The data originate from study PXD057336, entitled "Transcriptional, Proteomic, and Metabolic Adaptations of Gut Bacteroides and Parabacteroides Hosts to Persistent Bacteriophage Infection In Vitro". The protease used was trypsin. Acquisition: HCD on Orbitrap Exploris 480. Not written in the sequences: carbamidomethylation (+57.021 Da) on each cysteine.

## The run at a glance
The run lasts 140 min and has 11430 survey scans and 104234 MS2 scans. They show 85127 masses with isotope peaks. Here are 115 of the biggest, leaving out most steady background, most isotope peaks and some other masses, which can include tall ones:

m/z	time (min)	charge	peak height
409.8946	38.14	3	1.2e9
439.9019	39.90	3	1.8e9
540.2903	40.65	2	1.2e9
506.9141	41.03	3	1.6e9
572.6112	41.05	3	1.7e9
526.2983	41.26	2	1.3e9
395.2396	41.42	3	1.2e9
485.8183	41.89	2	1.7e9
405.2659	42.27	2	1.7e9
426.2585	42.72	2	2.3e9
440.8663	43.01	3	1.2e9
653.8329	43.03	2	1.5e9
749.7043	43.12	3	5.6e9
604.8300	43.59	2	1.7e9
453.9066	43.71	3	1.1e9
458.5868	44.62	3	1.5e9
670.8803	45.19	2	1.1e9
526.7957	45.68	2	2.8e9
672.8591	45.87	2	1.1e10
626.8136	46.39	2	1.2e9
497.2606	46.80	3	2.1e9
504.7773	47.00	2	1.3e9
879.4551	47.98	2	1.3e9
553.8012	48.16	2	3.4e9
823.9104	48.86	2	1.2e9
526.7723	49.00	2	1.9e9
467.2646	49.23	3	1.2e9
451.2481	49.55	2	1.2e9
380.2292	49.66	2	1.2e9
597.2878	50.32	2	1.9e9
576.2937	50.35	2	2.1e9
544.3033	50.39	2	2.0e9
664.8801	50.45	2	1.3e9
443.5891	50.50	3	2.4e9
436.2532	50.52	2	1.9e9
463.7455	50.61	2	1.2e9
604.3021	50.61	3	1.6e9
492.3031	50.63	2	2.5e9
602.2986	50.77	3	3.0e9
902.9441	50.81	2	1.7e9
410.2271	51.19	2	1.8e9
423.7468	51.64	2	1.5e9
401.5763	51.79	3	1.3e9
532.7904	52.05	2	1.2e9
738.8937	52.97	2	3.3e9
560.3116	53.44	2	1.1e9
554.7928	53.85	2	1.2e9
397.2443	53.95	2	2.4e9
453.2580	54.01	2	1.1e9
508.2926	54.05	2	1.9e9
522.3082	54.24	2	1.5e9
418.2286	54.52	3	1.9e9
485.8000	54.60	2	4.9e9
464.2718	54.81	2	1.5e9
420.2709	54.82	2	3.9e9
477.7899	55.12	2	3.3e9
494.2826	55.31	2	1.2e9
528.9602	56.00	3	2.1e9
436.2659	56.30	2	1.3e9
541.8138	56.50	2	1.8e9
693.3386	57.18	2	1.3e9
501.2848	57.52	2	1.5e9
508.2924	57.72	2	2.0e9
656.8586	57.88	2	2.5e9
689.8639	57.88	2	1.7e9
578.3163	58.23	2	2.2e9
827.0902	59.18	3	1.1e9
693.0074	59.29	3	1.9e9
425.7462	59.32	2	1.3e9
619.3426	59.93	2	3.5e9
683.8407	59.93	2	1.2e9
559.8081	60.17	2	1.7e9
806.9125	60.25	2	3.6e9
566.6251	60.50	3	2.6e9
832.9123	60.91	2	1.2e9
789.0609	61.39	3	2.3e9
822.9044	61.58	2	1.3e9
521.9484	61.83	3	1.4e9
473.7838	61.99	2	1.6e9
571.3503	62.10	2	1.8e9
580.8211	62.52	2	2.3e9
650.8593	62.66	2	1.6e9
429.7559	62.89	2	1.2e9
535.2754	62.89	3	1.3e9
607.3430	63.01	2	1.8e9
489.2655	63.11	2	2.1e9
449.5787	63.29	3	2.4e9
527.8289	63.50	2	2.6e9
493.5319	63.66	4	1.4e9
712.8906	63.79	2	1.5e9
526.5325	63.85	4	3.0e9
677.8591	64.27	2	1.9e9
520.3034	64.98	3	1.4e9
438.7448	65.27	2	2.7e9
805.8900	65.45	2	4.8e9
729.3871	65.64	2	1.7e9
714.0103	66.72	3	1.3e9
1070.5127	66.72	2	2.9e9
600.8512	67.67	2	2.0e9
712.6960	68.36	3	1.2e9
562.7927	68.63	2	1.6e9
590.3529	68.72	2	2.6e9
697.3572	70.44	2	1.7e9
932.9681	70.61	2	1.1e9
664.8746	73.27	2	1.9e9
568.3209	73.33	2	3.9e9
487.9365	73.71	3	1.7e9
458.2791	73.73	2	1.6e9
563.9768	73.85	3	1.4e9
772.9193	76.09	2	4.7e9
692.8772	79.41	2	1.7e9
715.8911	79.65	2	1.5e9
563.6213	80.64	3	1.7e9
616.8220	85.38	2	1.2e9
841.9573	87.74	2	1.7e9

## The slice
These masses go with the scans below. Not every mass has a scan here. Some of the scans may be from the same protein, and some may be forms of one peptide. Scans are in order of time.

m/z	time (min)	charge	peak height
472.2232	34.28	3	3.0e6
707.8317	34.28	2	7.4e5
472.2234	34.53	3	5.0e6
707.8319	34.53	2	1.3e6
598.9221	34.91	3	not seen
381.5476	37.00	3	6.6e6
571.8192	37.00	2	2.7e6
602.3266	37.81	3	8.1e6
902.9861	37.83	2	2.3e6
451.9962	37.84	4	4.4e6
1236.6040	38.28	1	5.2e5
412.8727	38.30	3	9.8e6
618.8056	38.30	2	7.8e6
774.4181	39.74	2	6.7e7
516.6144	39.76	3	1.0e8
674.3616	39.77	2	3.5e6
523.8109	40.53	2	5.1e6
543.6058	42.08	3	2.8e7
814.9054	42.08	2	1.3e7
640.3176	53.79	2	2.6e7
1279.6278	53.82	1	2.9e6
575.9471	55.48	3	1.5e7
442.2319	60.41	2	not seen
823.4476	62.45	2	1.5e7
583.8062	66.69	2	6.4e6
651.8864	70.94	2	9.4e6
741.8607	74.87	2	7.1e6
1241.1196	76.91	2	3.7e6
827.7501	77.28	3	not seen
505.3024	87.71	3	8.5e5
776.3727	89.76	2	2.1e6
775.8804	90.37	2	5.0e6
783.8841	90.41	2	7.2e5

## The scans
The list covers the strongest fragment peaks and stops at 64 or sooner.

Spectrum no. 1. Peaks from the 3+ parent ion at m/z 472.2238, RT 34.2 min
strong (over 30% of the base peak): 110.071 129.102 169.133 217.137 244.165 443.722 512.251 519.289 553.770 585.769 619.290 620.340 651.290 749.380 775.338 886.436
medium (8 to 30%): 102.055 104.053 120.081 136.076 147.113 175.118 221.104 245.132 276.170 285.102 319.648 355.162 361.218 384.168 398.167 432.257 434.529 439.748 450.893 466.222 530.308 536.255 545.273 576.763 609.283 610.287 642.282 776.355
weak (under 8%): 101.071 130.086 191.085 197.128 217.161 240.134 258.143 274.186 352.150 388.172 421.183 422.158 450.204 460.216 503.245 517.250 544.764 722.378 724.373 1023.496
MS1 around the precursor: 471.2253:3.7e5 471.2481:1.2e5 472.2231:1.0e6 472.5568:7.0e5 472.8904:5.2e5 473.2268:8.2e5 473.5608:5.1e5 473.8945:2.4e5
Peak annotations: y11++ (651.290); y10++ (585.769); y11-CH4SO++ (619.290); a2+ (217.137); y8+ (886.436); y9++ (512.251); y6+ (620.340); y10-CH4SO++ (553.770); y7+ (749.380); y8++ (443.722); y5+ (519.289); imm H (110.071); y1+ (175.118); y4+ (432.257); prec-CH4SO+++ (450.893); b2+ (245.132); prec-H2O+++ (466.222); int. M(ox)H (285.102); y11+++ (434.529); imm E (102.055); y11-H2O++ (642.282); imm M (104.053); y3+ (361.218); y10-H2O++ (576.763); b6++ (398.167); y2+ (274.186); int. ASV (258.143); y9-H2O++ (503.245); int. ASV-H2O (240.134); y9+ (1023.496); int. M(ox)HH (422.158)
Sequence: LMM(ox)HHETSASVR - 0.99
Source protein: Glycoside hydrolase family 97 protein (EAJ06_08880, A0A4Q5HES6, Bacteroides intestinalis)

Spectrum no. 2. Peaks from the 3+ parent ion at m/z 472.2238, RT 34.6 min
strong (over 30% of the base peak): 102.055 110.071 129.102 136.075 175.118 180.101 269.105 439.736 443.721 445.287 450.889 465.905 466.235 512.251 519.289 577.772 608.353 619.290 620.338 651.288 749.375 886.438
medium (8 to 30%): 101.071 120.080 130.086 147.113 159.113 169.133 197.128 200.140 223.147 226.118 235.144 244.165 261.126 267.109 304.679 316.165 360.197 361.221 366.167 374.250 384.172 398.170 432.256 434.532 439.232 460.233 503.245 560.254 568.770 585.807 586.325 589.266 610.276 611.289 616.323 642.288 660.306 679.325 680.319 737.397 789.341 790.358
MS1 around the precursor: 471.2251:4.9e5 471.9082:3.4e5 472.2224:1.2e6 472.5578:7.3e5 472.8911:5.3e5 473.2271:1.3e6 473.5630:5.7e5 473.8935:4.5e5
Same precursor as scan 1 and at about the same time. A modification may sit on another residue here, which would move the fragments between the two sites. Recurring here: scan 1's y5+, y6+, y7+, y8+, y8++, y9++, y11++ and y11+++.
Peak annotations: y11++ (651.288); y11-CH4SO++ (619.290); y6+ (620.338); y8+ (886.438); imm H (110.071); y10++ (577.772); y5+ (519.289); y8++ (443.721); y1+ (175.118); y7+ (749.375); y9++ (512.251); imm E (102.055); prec-CH4SO+++ (450.889); y4+ (432.256); y3+ (361.221); b2-CH4SO+ (197.128); b6++ (398.170); b2+ (261.126); y9-H2O++ (503.245); y10-H2O++ (568.770); y11-H2O++ (642.288); y11+++ (434.532)
Sequence: LM(ox)MHHETSASVR - 0.99
Source protein: Glycoside hydrolase family 97 protein (EAJ06_08880, A0A4Q5HES6, Bacteroides intestinalis)

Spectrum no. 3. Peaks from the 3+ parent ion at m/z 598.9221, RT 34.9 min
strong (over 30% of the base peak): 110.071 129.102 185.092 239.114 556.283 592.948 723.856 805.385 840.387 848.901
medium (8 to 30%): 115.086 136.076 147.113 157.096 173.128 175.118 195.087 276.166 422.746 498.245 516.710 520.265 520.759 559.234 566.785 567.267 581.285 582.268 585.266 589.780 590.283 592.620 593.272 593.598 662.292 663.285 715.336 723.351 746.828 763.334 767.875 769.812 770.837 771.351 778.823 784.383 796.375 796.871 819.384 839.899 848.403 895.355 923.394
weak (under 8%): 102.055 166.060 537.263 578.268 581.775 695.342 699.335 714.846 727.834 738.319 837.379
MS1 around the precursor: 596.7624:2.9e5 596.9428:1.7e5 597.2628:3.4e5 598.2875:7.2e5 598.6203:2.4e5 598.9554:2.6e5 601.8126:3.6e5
Peak annotations: imm H (110.071); b2+ (239.114); imm Y (136.076); y5+ (662.292); y12++ (778.823); b7+ (895.355); y1+ (175.118); y6+ (763.334); b8++ (516.710); y12-CH4SO++ (746.828); y12-H2O++ (769.812); y6-CH4SO+ (699.335); imm E (102.055)
Sequence: THYNDTYHTPNM(ox)ER - 0.90
Source protein: Arylsulfatase (atsA_2, A0A6N2RNN6, Bacteroides intestinalis)

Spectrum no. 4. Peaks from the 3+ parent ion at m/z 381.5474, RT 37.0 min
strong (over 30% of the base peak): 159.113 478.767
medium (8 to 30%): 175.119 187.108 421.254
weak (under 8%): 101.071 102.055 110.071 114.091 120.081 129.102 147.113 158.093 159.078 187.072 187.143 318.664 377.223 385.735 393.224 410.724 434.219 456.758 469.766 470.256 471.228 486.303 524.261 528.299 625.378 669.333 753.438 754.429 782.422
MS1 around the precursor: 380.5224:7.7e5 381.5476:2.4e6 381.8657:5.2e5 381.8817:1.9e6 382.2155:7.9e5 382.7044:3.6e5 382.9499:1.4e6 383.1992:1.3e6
Peak annotations: y8++ (478.767); a2+ (159.113); y7++ (421.254); b2+ (187.108); y1+ (175.119); y4+ (486.303); y9++ (528.299); y8-NH3++ (470.256); int. DA-CO (159.078); y6++ (385.735); y5-NH3+ (625.378); int. DAQR (471.228); y8-H2O++ (469.766); y6-NH3+ (753.438); int. DA (187.072); imm Q (101.071); y1-NH3+ (158.093); y6-NH3++ (377.223)
Sequence: SVDAQRPTLR - 0.99
Source protein: Arylsulfatase (atsA_2, A0A6N2RNN6, Bacteroides intestinalis)

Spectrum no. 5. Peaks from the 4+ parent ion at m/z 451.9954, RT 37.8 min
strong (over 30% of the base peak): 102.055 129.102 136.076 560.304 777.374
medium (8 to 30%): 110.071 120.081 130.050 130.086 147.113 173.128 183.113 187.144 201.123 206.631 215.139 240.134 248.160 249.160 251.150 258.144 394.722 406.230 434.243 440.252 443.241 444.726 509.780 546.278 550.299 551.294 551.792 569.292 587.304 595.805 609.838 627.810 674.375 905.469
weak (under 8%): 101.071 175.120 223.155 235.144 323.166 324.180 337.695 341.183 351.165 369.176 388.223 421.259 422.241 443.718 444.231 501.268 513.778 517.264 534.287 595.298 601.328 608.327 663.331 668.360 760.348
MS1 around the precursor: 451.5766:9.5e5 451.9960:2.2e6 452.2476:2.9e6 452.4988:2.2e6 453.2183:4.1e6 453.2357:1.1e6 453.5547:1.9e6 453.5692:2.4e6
Peak annotations: y1-H2O+ (129.102); y10++ (560.304); a1+ (102.055); y7+ (777.374); y9++ (509.780); int. TL-CO (187.144); y1+ (147.113); y10-NH3++ (551.792); b5-H2O+ (569.292); y4+ (406.230); b4-H2O+ (440.252); y10-H2O++ (551.294); y8+ (905.469); b5+ (587.304); b2-H2O+ (240.134); y11++ (609.838); int. TV-CO (173.128); y1-NH3+ (130.086); y8-NH3++ (444.726); int. TV (201.123); y2+ (248.160); int. TV-H2O (183.113); b2+ (258.144); int. TL (215.139); y9-NH3++ (501.268); imm Q (101.071); b3-H2O+ (341.183); y8-H2O++ (444.231); y5+ (534.287); y7-NH3+ (760.348); y6+ (663.331); b6-H2O+ (668.360); y4-H2O+ (388.223); y5-NH3+ (517.264); y6-H2O++ (323.166); y11-NH3++ (601.328)
Sequence: EKTVEVTLKNEQGTTK - 0.99
Source protein: PDZ domain-containing protein (DWW10_21410, A0A412XUF4, Bacteroides intestinalis)

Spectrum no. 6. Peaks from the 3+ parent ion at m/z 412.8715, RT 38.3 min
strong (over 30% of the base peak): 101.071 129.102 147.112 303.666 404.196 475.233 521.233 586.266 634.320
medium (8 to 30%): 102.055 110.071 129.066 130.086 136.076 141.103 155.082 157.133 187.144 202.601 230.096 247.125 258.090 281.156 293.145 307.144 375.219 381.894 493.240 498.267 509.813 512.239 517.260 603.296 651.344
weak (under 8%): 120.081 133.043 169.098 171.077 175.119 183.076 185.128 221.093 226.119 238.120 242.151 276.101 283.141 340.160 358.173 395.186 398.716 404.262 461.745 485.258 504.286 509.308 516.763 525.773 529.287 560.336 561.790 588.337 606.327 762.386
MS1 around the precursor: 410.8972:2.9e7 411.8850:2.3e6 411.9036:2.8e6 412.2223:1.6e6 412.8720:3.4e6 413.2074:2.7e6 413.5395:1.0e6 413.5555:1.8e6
Peak annotations: y3+ (404.196); y1-H2O+ (129.102); y4+ (475.233); imm Q (101.071); y5-NH3+ (586.266); b5+ (521.233); y1+ (147.112); b6+ (634.320); imm Y (136.076); y2+ (307.144); int. PC (258.090); y1-NH3+ (130.086); a5+ (493.240); y3++ (202.601); int. AP-CO (141.103); int. PC-CO (230.096); y5+ (603.296); b4+ (358.173); a6+ (606.327); b7+ (762.386); int. GY (221.093); int. AP (169.098); y4++ (238.120); b3-H2O+ (283.141); int. LQ (242.151); b4-NH3++ (171.077); imm C(cam) (133.043); b4-H2O+ (340.160)
Sequence: GDKGYLQAPCK - 0.99
Source protein: Glycoside hydrolase family 97 protein (EAJ06_08880, A0A4Q5HES6, Bacteroides intestinalis)

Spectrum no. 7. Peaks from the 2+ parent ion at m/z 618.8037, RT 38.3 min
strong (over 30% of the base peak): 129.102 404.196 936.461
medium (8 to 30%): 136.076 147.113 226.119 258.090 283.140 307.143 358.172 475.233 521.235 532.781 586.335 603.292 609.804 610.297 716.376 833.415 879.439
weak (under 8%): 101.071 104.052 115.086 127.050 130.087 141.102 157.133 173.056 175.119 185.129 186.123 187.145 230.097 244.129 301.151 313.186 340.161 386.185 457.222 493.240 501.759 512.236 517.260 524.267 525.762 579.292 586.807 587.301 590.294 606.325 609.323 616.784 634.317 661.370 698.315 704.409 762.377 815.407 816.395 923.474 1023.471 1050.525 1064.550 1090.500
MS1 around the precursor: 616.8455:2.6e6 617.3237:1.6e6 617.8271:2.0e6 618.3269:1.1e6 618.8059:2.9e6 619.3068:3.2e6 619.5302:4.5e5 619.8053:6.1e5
The same neutral mass as scan 6, at another charge and at about the same time. The peaks in common include that scan's b5+, b6+, b7+, y1+, y2+, y3+, y4+ and y5+.
Peak annotations: y1-H2O+ (129.102); y3+ (404.196); y8+ (936.461); y9++ (532.781); y6+ (716.376); y4+ (475.233); y7+ (879.439); y1+ (147.113); prec-NH3++ (610.297); prec-H2O++ (609.804); b8+ (833.415); y2+ (307.143); imm Y (136.076); y5+ (603.292); b3-H2O+ (283.140); int. PC (258.090); b5+ (521.235); b4+ (358.172); b6+ (634.317); b4-H2O+ (340.161); a5+ (493.240); b7+ (762.377); imm Q (101.071); y1-NH3+ (130.087); int. DK (244.129); y10++ (590.294); y3-H2O+ (386.185); b3+ (301.151); int. KG (186.123); int. LQA (313.186); b8-NH3+ (816.395); b10+ (1090.500); a6+ (606.325); b8-H2O+ (815.407); y9+ (1064.550); int. PC-CO (230.097); y9-NH3++ (524.267); b9-NH3++ (457.222); b2+ (173.056)
Sequence: GDKGYLQAPCK - 0.99
Source protein: Glycoside hydrolase family 97 protein (EAJ06_08880, A0A4Q5HES6, Bacteroides intestinalis)

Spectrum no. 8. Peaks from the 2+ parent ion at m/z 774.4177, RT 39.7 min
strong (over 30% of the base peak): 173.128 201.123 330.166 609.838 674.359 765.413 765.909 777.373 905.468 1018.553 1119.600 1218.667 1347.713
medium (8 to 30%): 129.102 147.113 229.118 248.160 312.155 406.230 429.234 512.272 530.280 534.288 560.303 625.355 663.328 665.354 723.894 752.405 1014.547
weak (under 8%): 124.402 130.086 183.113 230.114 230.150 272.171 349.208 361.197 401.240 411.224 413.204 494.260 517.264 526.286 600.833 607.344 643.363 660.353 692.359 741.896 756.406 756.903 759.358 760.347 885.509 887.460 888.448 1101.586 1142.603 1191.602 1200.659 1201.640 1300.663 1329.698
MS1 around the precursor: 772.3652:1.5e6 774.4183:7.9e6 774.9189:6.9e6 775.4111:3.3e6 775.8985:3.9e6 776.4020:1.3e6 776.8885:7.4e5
Against scan 5, the neutral mass is about 257.13 Da lighter. The peaks in common include that scan's y2+, y4+, y5+, y6+, y7+, y8+, y10++ and y11++. Shifted by that mass: that scan's b5+ to 330.166 (b3+ here).
Peak annotations: a2+ (173.128); y10+ (1119.600); b3+ (330.166); b2+ (201.123); y12++ (674.359); y8+ (905.468); y7+ (777.373); prec-NH3++ (765.909); y9+ (1018.553); prec-H2O++ (765.413); y12+ (1347.713); y11++ (609.838); y11+ (1218.667); y1-H2O+ (129.102); y2+ (248.160); y1+ (147.113); b4+ (429.234); y12-H2O++ (665.354); y10++ (560.303); y4+ (406.230); b5-H2O+ (512.272); y5+ (534.288); b5+ (530.280); b6-H2O+ (625.355); b3-H2O+ (312.155); y13++ (723.894); int. VE (229.118); y6+ (663.328); b9+ (1014.547); y1-NH3+ (130.086); y10-H2O+ (1101.586); y12-H2O+ (1329.698); a4+ (401.240); b10+ (1142.603); b6+ (643.363); y3+ (349.208); y11-H2O++ (600.833); y7-H2O+ (759.358); y8-NH3+ (888.448); y2-H2O+ (230.150); b2-H2O+ (183.113); b13-H2O++ (692.359); b8+ (885.509); y8-H2O+ (887.460); b12+ (1300.663); y7-NH3+ (760.347); y11-NH3+ (1201.640); y5-NH3+ (517.264); b4-H2O+ (411.224); y11-H2O+ (1200.659)
Sequence: TVEVTLKNEQGTTK - 0.99
Source protein: PDZ domain-containing protein (DWW10_21410, A0A412XUF4, Bacteroides intestinalis)

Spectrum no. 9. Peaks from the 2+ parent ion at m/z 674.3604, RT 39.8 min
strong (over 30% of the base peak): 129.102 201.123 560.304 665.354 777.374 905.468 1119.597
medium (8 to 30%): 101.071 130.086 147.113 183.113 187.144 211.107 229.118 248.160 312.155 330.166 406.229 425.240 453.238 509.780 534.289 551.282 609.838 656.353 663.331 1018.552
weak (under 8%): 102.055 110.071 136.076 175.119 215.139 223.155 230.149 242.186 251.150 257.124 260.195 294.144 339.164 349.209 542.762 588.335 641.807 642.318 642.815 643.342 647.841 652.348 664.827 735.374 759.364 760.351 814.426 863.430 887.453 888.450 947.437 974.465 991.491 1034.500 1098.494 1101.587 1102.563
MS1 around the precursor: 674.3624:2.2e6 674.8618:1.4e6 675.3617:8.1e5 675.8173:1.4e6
Compared with scan 8, this peptide measures about 200.11 Da lighter. The two peak together, so the shorter may have broken off the longer in the ion source. The peaks in common include that scan's y5+, y6+, y7+, y8+, y9+, y10+, y10++ and y11++. Shifted by that mass: that scan's b4+ to 229.118 (b2+ here), b5+ to 330.166 (b3+ here), b9+ to 814.426 (b7+ here).
Peak annotations: prec-H2O++ (665.354); y10++ (560.304); y8+ (905.468); y7+ (777.374); a2+ (201.123); y1-H2O+ (129.102); y10+ (1119.597); b3-H2O+ (312.155); y1+ (147.113); y9+ (1018.552); b2+ (229.118); b3+ (330.166); y2+ (248.160); y11++ (609.838); y8++ (453.238); b2-H2O+ (211.107); y9++ (509.780); imm Q (101.071); y6+ (663.331); y4+ (406.229); b4-H2O+ (425.240); y5+ (534.289); int. TL-CO (187.144); y1-NH3+ (130.086); int. LK (242.186); y7-H2O+ (759.364); y8-NH3+ (888.450); y8-H2O+ (887.453); b7+ (814.426); y3+ (349.209); y2-H2O+ (230.149); int. TL (215.139); y10-H2O+ (1101.587); y7-NH3+ (760.351); a1+ (102.055)
Sequence: EVTLKNEQGTTK - 0.99
Source protein: PDZ domain-containing protein (DWW10_21410, A0A412XUF4, Bacteroides intestinalis)

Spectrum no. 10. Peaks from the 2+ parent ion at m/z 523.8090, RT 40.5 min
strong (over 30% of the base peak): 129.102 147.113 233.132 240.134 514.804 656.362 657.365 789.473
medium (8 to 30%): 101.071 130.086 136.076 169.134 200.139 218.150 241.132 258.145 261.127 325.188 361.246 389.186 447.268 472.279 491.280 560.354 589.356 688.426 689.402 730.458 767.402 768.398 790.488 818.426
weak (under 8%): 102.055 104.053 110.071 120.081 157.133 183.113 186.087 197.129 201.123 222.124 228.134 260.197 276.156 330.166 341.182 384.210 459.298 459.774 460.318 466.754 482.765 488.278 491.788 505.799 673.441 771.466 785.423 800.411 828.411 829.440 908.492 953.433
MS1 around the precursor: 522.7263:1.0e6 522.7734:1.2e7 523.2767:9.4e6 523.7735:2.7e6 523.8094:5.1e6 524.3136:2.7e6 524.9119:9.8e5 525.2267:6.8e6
Peak annotations: y1-H2O+ (129.102); y7+ (789.473); prec-H2O++ (514.804); b2-H2O+ (240.134); y1+ (147.113); y5+ (589.356); y6+ (688.426); y1-NH3+ (130.086); y3+ (361.246); b2+ (258.145); y4+ (460.318); y2+ (260.197); y7-H2O+ (771.466); b3-H2O+ (341.182); a1+ (102.055); int. TVE (330.166)
Sequence: EKTVEVTLK - 0.99
Source protein: PDZ domain-containing protein (DWW10_21410, A0A412XUF4, Bacteroides intestinalis)

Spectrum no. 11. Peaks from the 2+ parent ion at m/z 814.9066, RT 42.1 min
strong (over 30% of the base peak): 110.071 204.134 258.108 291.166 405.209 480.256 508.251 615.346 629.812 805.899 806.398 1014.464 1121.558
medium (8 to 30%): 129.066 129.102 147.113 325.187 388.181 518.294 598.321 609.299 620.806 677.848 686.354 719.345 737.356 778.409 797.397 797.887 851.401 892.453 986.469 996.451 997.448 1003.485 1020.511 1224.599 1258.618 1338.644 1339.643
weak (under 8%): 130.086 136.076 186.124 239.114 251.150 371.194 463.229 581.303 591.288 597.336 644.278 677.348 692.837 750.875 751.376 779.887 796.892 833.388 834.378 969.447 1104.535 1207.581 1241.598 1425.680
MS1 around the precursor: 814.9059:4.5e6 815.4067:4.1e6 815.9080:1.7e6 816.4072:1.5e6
Peak annotations: prec-NH3++ (806.398); y6+ (615.346); b9+ (1014.464); prec-H2O++ (805.899); y10+ (1121.558); y3+ (291.166); y11++ (629.812); b5+ (508.251); y4+ (405.209); a5+ (480.256); b3+ (258.108); y2+ (204.134); imm H (110.071); y11+ (1258.618); b6+ (609.299); b8+ (851.401); y7+ (778.409); y9+ (1020.511); y1-H2O+ (129.102); y8+ (892.453); y12++ (686.354); b11+ (1224.599); y1+ (147.113); y11-H2O++ (620.806); y6-NH3+ (598.321); b7+ (737.356); a9+ (986.469); b9-H2O+ iso1 (997.448); y9-NH3+ (1003.485); b12+ iso1 (1339.643); b12+ (1338.644); b9-H2O+ (996.451); int. PLN (325.187); y4-NH3+ (388.181); b2+ (129.066); y12-NH3++ (677.848); y5+ (518.294); b7-H2O+ (719.345); y10-NH3+ (1104.535); int. LH (251.150); y1-NH3+ (130.086); b6-H2O+ (591.288); y12-H2O++ (677.348); y13++ iso1 (751.376); y6-H2O+ (597.336); y11-NH3+ (1241.598); y2-H2O+ (186.124); b13+ (1425.680); int. HT (239.114); b8-H2O+ (833.388); imm Y (136.076); b4+ (371.194); a6+ (581.303); y13++ (750.875); b8-NH3+ (834.378); b11-NH3+ (1207.581)
Sequence: AGELHTQNYPLNSGK - 0.99
Source protein: Arylsulfatase (atsA_2, A0A6N2RNN6, Bacteroides intestinalis)

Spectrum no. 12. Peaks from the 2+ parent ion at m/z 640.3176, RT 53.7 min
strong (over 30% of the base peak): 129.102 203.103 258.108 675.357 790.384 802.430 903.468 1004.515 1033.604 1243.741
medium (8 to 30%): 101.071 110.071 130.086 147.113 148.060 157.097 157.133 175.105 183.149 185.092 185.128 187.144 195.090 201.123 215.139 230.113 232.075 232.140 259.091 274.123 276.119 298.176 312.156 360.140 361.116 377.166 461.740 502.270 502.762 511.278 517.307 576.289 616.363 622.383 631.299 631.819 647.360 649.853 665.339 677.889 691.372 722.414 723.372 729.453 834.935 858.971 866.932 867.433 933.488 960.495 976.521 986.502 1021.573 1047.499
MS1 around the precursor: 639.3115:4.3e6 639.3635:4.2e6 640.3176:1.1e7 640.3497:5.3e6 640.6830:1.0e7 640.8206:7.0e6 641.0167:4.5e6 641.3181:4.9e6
Peak annotations: b7+ (790.384); b8+ (903.468); b6+ (675.357); b9+ (1004.515); y2-H2O+ (258.108); y2-NH3+ (259.091); b5+ (576.289); y2+ (276.119); b9-H2O+ (986.502); b9++ (502.762); imm Q (101.071); a9+ (976.521); y1+ (148.060); a6+ (647.360); y3+ (377.166); y3-NH3+ (360.140)
Sequence: RANYAVDLTQE - 0.99
Source protein: PDZ domain-containing protein (DWW10_21410, A0A412XUF4, Bacteroides intestinalis)

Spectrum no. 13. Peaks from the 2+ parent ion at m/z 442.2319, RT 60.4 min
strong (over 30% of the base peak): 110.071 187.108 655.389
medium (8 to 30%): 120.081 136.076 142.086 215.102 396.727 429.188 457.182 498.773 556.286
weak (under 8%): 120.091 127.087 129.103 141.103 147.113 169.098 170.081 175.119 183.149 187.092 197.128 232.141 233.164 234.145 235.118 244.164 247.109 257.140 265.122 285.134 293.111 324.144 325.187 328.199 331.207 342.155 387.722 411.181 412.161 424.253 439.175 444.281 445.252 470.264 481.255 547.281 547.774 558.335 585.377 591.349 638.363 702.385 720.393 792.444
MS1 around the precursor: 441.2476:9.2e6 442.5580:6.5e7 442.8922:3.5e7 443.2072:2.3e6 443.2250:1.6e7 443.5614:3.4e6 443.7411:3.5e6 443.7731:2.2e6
Peak annotations: imm F (120.081); imm Y (136.076); y1-H2O+ (129.103); y5+ (591.349); y2+ (234.145); y1+ (147.113); y4+ (444.281); b2+ (293.111); y6+ (720.393); y6-H2O+ (702.385)
Sequence: YEFPLSK - 0.90
Source protein: Glycoside hydrolase family 97 protein (EAJ06_08880, A0A4Q5HES6, Bacteroides intestinalis)
Likely interfering peptide: DVDGFHPINVGR [z=3] - y1+ (175.119); b2+ (215.102); y2+ (232.141); y3+ (331.207); y4+ (445.252); y5+ (558.335); y6+ (655.389); y7+ (792.444)

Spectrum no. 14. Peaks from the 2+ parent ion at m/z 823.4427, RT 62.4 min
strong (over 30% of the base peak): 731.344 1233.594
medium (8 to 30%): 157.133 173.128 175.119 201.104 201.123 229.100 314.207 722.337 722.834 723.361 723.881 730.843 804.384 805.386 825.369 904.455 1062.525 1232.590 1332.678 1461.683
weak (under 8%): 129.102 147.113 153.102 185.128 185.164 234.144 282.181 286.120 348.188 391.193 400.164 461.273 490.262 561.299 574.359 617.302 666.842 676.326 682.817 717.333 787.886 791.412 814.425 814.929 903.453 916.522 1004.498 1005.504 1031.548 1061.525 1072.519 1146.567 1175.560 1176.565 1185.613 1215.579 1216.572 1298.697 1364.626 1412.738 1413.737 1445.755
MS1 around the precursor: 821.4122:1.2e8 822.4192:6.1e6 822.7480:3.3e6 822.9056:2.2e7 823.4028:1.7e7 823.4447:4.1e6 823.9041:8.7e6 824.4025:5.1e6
Peak annotations: y11+ (1233.594); b2+ (201.123); a2+ (173.128); b3+ (314.207); y12+ (1332.678); prec-NH3++ (814.929); y2+ (234.144); y3+ (348.188); b12+ (1298.697); y11-NH3+ (1216.572); y13+ (1445.755); y12++ (666.842); y1-H2O+ (129.102); y1+ (147.113); b13+ iso1 (1413.737); b10+ (1072.519); y8+ (916.522); b13+ (1412.738); y10+ (1146.567); b11+ (1185.613); y4+ (461.273); y11++ (617.302); y5+ (574.359); y9+ (1031.548)
Sequence: TVIVSDDARDILNSK - 0.99
Source protein: Glycoside hydrolase family 97 protein (EAJ06_08880, A0A4Q5HES6, Bacteroides intestinalis)
Likely interfering peptide: ALPMGNGTVQDAVTDR [z=2] - y1+ (175.119); b2+ (185.128); b3+ (282.181); y3+ (391.193); y4+ (490.262); y5+ (561.299); y6+ (676.326); y7+ (804.384); y8+ (903.453); y9+ (1004.498); y10+ (1061.525); y11+ (1175.560); y12+ (1232.590)

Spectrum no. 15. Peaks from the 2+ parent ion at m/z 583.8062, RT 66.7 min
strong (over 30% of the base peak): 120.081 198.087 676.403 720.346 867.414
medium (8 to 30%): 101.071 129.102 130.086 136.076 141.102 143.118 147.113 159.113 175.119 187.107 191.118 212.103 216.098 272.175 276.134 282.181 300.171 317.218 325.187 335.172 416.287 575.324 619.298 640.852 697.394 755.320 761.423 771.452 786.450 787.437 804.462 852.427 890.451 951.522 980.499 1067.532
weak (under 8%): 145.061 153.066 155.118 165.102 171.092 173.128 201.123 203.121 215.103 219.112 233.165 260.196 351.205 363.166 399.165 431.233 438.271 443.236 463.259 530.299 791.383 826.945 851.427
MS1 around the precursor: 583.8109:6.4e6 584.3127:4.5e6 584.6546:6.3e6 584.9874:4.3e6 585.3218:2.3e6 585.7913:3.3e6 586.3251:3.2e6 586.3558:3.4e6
Peak annotations: imm F (120.081); y7+ (720.346); y8+ (867.414); y6+ (619.298); b2+ (187.107); b3-H2O+ (282.181); y9+ (980.499); y10+ (1067.532); y1+ (175.119); a2+ (159.113); b5-H2O+ (530.299); y4+ (431.233)
Sequence: VSLFTGMNAAR - 0.90
Source protein: Arylsulfatase (atsA_2, A0A6N2RNN6, Bacteroides intestinalis)
Likely interfering peptide: GSAFQPYVGLK [z=2] - b2+ (145.061); y1+ (147.113); b3+ (216.098); y2+ (260.196); y3+ (317.218); b4+ (363.166); y4+ (416.287); y6+ (676.403); y7+ (804.462)

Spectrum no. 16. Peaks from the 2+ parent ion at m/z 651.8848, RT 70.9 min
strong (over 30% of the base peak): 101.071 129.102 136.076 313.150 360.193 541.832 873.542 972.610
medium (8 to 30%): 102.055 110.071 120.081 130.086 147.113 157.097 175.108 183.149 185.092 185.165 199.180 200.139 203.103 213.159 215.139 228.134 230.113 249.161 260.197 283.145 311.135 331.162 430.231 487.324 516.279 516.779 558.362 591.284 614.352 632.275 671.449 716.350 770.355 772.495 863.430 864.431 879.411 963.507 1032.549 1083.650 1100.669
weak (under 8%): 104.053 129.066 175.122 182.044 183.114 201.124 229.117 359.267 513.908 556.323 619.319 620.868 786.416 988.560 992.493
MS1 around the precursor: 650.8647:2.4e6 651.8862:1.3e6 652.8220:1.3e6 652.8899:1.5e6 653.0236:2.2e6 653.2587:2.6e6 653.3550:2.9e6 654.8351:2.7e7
Peak annotations: y8+ (873.542); imm Q (101.071); y9+ (972.610); y1-H2O+ (129.102); y10-H2O++ (541.832); b3-H2O+ (313.150); y7+ (772.495); b2-H2O+ (185.092); y1+ (147.113); y5+ (558.362); b3+ (331.162); y10+ (1100.669); y1-NH3+ (130.086); b2+ (203.103); a2+ (175.108); y6+ (671.449); int. QV-CO (200.139); int. VL-CO (185.165); int. QV (228.134); y2+ (260.197); int. TQ (230.113); b4+ (430.231); int. TL (215.139); y4+ (487.324); int. VL (213.159); y10-NH3+ (1083.650); int. VT-H2O (183.114); int. VT (201.124); y3+ (359.267)
Sequence: TTQVTTLAQVLK - 0.99
Source protein: Arylsulfatase (atsA_2, A0A6N2RNN6, Bacteroides intestinalis)

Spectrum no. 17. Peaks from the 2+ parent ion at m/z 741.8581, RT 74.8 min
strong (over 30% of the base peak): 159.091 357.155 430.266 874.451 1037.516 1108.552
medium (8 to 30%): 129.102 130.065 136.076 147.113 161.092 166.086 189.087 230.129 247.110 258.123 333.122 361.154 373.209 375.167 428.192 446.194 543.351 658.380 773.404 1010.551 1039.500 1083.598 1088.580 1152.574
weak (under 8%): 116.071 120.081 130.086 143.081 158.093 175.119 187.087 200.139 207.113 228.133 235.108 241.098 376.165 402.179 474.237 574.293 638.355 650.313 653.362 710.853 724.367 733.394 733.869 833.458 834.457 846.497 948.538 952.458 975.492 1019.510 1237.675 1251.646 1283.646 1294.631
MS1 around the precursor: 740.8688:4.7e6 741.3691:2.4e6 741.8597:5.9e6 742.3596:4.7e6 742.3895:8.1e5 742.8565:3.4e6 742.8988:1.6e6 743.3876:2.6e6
Peak annotations: imm W (159.091); y9+ (1037.516); y4+ (430.266); y8+ (874.451); y10+ (1108.552); b3-H2O+ (357.155); b3+ (375.167); imm Y (136.076); y1+ (147.113); int. WA (258.123); y7+ (773.404); y5+ (543.351); y1-H2O+ (129.102); int. WA-CO (230.129); b4-H2O+ (428.192); b2+ (189.087); a2+ (161.092); y6+ (658.380); y11+ (1294.631); int. AY-CO (207.113); y1-NH3+ (130.086); int. AY (235.108); y9-H2O+ (1019.510)
Sequence: STWAYTDDLPSVK - 0.99
Source protein: Glycoside hydrolase family 97 protein (EAJ06_08880, A0A4Q5HES6, Bacteroides intestinalis)

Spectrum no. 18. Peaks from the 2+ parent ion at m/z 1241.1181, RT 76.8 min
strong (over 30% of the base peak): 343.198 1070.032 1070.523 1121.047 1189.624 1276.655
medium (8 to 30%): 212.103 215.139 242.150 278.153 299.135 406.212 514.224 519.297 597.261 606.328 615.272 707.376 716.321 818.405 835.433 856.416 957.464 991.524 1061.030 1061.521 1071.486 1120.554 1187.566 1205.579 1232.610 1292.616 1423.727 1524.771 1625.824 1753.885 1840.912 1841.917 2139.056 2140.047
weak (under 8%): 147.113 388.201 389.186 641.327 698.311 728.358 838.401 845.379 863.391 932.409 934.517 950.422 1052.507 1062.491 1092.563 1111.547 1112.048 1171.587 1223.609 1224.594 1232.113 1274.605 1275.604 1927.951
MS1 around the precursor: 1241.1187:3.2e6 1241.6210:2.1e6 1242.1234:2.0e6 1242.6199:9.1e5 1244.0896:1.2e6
Peak annotations: y11+ (1189.624); y12+ (1276.655); y20++ (1070.032); b4+ (343.198); y21++ iso1 (1121.047); y7+ (835.433); y13+ (1423.727); y14+ (1524.771); y15+ (1625.824); b3+ (242.150); y20-NH3++ (1061.521); y6+ (707.376); y20+ iso1 (2140.047); y21++ (1120.554); y9+ (991.524); y3+ (406.212); y5+ (606.328); y20+ (2139.056); prec-NH3++ (1232.610); y17+ iso1 (1841.917); int. PNS (299.135); y2+ (278.153); int. IT (215.139); b13+ (1292.616); int. PNSSQT (615.272); int. PN (212.103); b12+ (1205.579); int. PNSSQ (514.224); y4+ (519.297); b10+ (957.464); y17+ (1840.912); b9+ (856.416); b12-H2O+ (1187.566); y16+ (1753.885); y7-NH3+ (818.405); y21-H2O++ iso1 (1112.048); b13-H2O+ iso1 (1275.604); b8+ (728.358); b7+ (641.327); y18+ (1927.951); y1+ (147.113); b13-H2O+ (1274.605); y10+ (1092.563); prec-H2O++ (1232.113); y3-NH3+ (389.186); y3-H2O+ (388.201); y21-H2O++ (1111.547); b9-H2O+ (838.401)
Sequence: GAITPNSSQTTFSPTGVQTSLQMK - 0.99
Source protein: Glycoside hydrolase family 97 protein (EAJ06_08880, A0A4Q5HES6, Bacteroides intestinalis)

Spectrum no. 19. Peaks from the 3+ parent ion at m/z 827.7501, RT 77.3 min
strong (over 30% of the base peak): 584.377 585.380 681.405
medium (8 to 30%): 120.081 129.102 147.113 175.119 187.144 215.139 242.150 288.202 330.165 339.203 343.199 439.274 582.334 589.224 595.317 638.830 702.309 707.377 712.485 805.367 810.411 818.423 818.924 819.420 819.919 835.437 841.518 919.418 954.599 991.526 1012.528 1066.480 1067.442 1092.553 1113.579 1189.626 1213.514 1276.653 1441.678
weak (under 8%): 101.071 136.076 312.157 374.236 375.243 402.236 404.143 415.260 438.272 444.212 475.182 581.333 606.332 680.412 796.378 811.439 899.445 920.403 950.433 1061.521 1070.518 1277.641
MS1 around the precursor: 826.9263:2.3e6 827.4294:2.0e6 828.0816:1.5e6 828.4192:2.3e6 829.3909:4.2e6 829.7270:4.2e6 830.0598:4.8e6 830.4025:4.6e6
Same neutral mass as scan 18, in a different charge state and at about the same time. The peaks in common include that scan's b4+, y1+, y5+, y6+, y7+, y9+, y11+ and y12+.
Peak annotations: y11+ (1189.626); y11++ (595.317); imm F (120.081); b4+ (343.199); b3+ (242.150); y1-H2O+ (129.102); y7+ (835.437); y12+ (1276.653); y9+ (991.526); y6+ (707.377); y1+ (147.113); y12++ (638.830); a2+ (101.071); y20-NH3++ (1061.521); y5+ (606.332)
Sequence: GAITPNSSQTTFSPTGVQTSLQMK - 0.90
Source protein: Glycoside hydrolase family 97 protein (EAJ06_08880, A0A4Q5HES6, Bacteroides intestinalis)

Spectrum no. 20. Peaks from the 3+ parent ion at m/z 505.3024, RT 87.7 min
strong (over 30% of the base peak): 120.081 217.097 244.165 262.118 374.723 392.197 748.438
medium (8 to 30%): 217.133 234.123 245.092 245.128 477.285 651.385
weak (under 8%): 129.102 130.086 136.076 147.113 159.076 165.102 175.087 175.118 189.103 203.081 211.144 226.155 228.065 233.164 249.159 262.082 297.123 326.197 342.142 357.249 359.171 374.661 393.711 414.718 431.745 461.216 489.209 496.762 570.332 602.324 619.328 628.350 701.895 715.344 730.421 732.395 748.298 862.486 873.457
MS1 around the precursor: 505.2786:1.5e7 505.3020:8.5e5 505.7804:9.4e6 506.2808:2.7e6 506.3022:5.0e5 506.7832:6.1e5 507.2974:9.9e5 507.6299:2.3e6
Peak annotations: none
Sequence: unknown
Several fragments fit a peptide of similar m/z: FNPFFIPK [z=2] - y1+ (147.113); y2+ (244.165); b2+ (262.118); y3+ (357.249); b3+ (359.171); y5+ (651.385); y6+ (748.438); y7+ (862.486)

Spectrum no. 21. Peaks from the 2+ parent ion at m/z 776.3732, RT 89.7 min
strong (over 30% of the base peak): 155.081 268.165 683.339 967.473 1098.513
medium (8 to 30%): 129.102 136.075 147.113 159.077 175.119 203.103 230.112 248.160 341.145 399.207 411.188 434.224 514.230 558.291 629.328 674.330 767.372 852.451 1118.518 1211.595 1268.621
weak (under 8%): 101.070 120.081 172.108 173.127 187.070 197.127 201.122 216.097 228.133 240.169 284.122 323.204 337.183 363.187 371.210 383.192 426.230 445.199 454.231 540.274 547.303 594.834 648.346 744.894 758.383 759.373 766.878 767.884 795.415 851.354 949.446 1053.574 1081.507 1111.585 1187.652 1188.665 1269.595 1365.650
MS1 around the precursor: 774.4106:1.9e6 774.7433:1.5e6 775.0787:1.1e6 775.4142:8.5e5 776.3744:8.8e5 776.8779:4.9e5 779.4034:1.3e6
Peak annotations: y13++ (683.339); y9+ (967.473); y10+ (1098.513); int. PGL (268.165); int. PG (155.081); y8+ (852.451); y2+ (248.160); y1-H2O+ (129.102); int. PGLMN(deam) (514.230); y1+ (147.113); y12+ (1268.621); b11+ (1118.518); b4+ (341.145); a2+ (159.077); int. PGLM (399.207); y4+ (434.224); y13-H2O++ (674.330); prec-H2O++ (767.372); y11+ (1211.595); imm F (120.081); y3+ (363.187); b5+ (454.231); b3+ (284.122); b2+ (187.070); y5+ (547.303)
Sequence: DAPGLMN(deam)GFTLADTK - 0.99
Source protein: Glycoside hydrolase family 97 protein (EAJ06_08880, A0A4Q5HES6, Bacteroides intestinalis)

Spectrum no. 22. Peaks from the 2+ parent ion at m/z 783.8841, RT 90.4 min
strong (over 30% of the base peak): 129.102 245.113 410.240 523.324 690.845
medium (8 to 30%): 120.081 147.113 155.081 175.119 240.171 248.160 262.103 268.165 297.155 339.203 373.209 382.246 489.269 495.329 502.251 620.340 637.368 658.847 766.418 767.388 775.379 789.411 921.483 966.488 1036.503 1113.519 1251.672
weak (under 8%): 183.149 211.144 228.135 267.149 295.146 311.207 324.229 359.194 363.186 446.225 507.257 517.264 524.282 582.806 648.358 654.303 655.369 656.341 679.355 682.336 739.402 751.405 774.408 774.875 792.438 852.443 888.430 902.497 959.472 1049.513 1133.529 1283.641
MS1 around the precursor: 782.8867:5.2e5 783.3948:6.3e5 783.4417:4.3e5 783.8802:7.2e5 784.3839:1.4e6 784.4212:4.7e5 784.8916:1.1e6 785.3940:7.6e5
Against scan 21, this peptide measures about 15.02 Da heavier. The peaks in common include that scan's y1+, y2+, y3+ and y8+. Shifted by that mass, divided by the ion's charge: scan 21's b11+ to 1133.529, y10+ to 1113.519, y13++ to 690.845.
Peak annotations: y13++ (690.845); y1-H2O+ (129.102); int. APGL (339.203); imm F (120.081); int. PGL (268.165); y2+ (248.160); y13-CH4SO++ (658.847); y9+ (966.488); y10+ (1113.519); prec-H2O++ iso1 (775.379); y1+ (147.113); b11+ (1133.529); prec-H2O++ (774.875); y8+ (852.443); y13-NH3++ (682.336); y3+ (363.186); y6+ (648.358)
Sequence: DAPGLM(ox)NGFTLADTK - 0.90
Source protein: Glycoside hydrolase family 97 protein (EAJ06_08880, A0A4Q5HES6, Bacteroides intestinalis)

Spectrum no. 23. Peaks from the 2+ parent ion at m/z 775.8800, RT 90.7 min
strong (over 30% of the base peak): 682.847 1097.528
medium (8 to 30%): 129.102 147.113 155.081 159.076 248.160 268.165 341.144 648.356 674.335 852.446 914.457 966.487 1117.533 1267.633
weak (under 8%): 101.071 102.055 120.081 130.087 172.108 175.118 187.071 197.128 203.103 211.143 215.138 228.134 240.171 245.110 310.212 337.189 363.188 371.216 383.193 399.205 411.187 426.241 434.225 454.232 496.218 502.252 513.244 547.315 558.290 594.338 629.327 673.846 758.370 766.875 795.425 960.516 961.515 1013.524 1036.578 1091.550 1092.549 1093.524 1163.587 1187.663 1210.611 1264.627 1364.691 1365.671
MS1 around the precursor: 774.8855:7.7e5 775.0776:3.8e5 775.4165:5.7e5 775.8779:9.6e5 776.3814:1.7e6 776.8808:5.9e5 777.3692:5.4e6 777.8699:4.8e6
Against scan 21, the neutral mass is about 0.99 Da lighter. Shared peaks include scan 21's b2+, b4+, b5+, y1+, y2+, y3+, y4+ and y8+. Moved by the same mass: scan 21's b11+ to 1117.533, y9+ to 966.487, y10+ to 1097.528, y11+ to 1210.611, y12+ to 1267.633.
Peak annotations: y13++ (682.847); y10+ (1097.528); y9+ (966.487); y2+ (248.160); int. PG (155.081); int. PGL (268.165); y8+ (852.446); y12+ (1267.633); y1-H2O+ (129.102); b11+ (1117.533); y1+ (147.113); y6+ (648.356); b4+ (341.144); y13-NH3++ (674.335); a2+ (159.076); y4+ (434.225); y3+ (363.188); imm F (120.081); y11+ (1210.611); y7+ (795.425); b5+ (454.232); int. TL (215.138); int. PGLM (399.205); b2+ (187.071); y13-H2O++ (673.846); prec-H2O++ (766.875); y13+ (1364.691); y1-NH3+ (130.087); int. TL-H2O (197.128)
Sequence: DAPGLMNGFTLADTK - 0.99
Source protein: Glycoside hydrolase family 97 protein (EAJ06_08880, A0A4Q5HES6, Bacteroides intestinalis)

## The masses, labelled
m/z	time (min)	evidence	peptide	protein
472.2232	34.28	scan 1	LMM(ox)HHETSASVR	Glycoside hydrolase family 97 protein (A0A4Q5HES6)
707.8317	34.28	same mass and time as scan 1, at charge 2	LMM(ox)HHETSASVR	Glycoside hydrolase family 97 protein (A0A4Q5HES6)
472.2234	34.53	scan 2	LM(ox)MHHETSASVR	Glycoside hydrolase family 97 protein (A0A4Q5HES6)
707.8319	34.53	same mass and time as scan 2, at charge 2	LM(ox)MHHETSASVR	Glycoside hydrolase family 97 protein (A0A4Q5HES6)
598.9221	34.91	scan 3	THYNDTYHTPNM(ox)ER	Arylsulfatase (A0A6N2RNN6)
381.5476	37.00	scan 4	SVDAQRPTLR	Arylsulfatase (A0A6N2RNN6)
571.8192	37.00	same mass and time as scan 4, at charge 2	SVDAQRPTLR	Arylsulfatase (A0A6N2RNN6)
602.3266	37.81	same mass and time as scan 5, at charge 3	EKTVEVTLKNEQGTTK	PDZ domain-containing protein (A0A412XUF4)
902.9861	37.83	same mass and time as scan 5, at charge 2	EKTVEVTLKNEQGTTK	PDZ domain-containing protein (A0A412XUF4)
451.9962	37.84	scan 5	EKTVEVTLKNEQGTTK	PDZ domain-containing protein (A0A412XUF4)
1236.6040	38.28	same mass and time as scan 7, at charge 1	GDKGYLQAPCK	Glycoside hydrolase family 97 protein (A0A4Q5HES6)
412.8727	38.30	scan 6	GDKGYLQAPCK	Glycoside hydrolase family 97 protein (A0A4Q5HES6)
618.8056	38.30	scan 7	GDKGYLQAPCK	Glycoside hydrolase family 97 protein (A0A4Q5HES6)
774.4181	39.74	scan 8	TVEVTLKNEQGTTK	PDZ domain-containing protein (A0A412XUF4)
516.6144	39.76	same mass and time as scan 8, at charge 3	TVEVTLKNEQGTTK	PDZ domain-containing protein (A0A412XUF4)
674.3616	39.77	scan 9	EVTLKNEQGTTK	PDZ domain-containing protein (A0A412XUF4)
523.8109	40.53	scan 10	EKTVEVTLK	PDZ domain-containing protein (A0A412XUF4)
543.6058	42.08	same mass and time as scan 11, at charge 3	AGELHTQNYPLNSGK	Arylsulfatase (A0A6N2RNN6)
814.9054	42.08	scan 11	AGELHTQNYPLNSGK	Arylsulfatase (A0A6N2RNN6)
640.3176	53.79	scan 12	RANYAVDLTQE	PDZ domain-containing protein (A0A412XUF4)
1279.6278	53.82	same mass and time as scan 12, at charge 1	RANYAVDLTQE	PDZ domain-containing protein (A0A412XUF4)
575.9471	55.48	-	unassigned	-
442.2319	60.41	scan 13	YEFPLSK	Glycoside hydrolase family 97 protein (A0A4Q5HES6)
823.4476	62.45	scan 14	TVIVSDDARDILNSK	Glycoside hydrolase family 97 protein (A0A4Q5HES6)
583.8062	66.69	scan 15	VSLFTGMNAAR	Arylsulfatase (A0A6N2RNN6)
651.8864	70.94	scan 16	TTQVTTLAQVLK	Arylsulfatase (A0A6N2RNN6)
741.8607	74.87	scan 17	STWAYTDDLPSVK	Glycoside hydrolase family 97 protein (A0A4Q5HES6)
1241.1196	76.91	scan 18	GAITPNSSQTTFSPTGVQTSLQMK	Glycoside hydrolase family 97 protein (A0A4Q5HES6)
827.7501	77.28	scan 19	GAITPNSSQTTFSPTGVQTSLQMK	Glycoside hydrolase family 97 protein (A0A4Q5HES6)
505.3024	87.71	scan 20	unassigned	-
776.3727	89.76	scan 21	DAPGLMN(deam)GFTLADTK	Glycoside hydrolase family 97 protein (A0A4Q5HES6)
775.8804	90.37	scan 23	DAPGLMNGFTLADTK	Glycoside hydrolase family 97 protein (A0A4Q5HES6)
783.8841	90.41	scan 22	DAPGLM(ox)NGFTLADTK	Glycoside hydrolase family 97 protein (A0A4Q5HES6)

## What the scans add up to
- Scans 1, 2, 6, 7, 13, 14, 17, 18, 19, 21, 22 and 23: 7 peptides of Glycoside hydrolase family 97 protein (EAJ06_08880, A0A4Q5HES6, Bacteroides intestinalis). These scans cover residues 69-83, 136-142, 192-215, 256-266, 271-285, 319-331 and 414-425 of its 718 residues.
- Scans 3, 4, 11, 15 and 16: 5 peptides of Arylsulfatase (atsA_2, A0A6N2RNN6, Bacteroides intestinalis). These scans cover residues 61-74, 96-106, 146-157, 334-348 and 495-504 of its 518 residues.
- Scans 5, 8, 9, 10 and 12: 5 peptides of PDZ domain-containing protein (DWW10_21410, A0A412XUF4, Bacteroides intestinalis). These scans cover residues 407-422 and 514-524 of its 524 residues.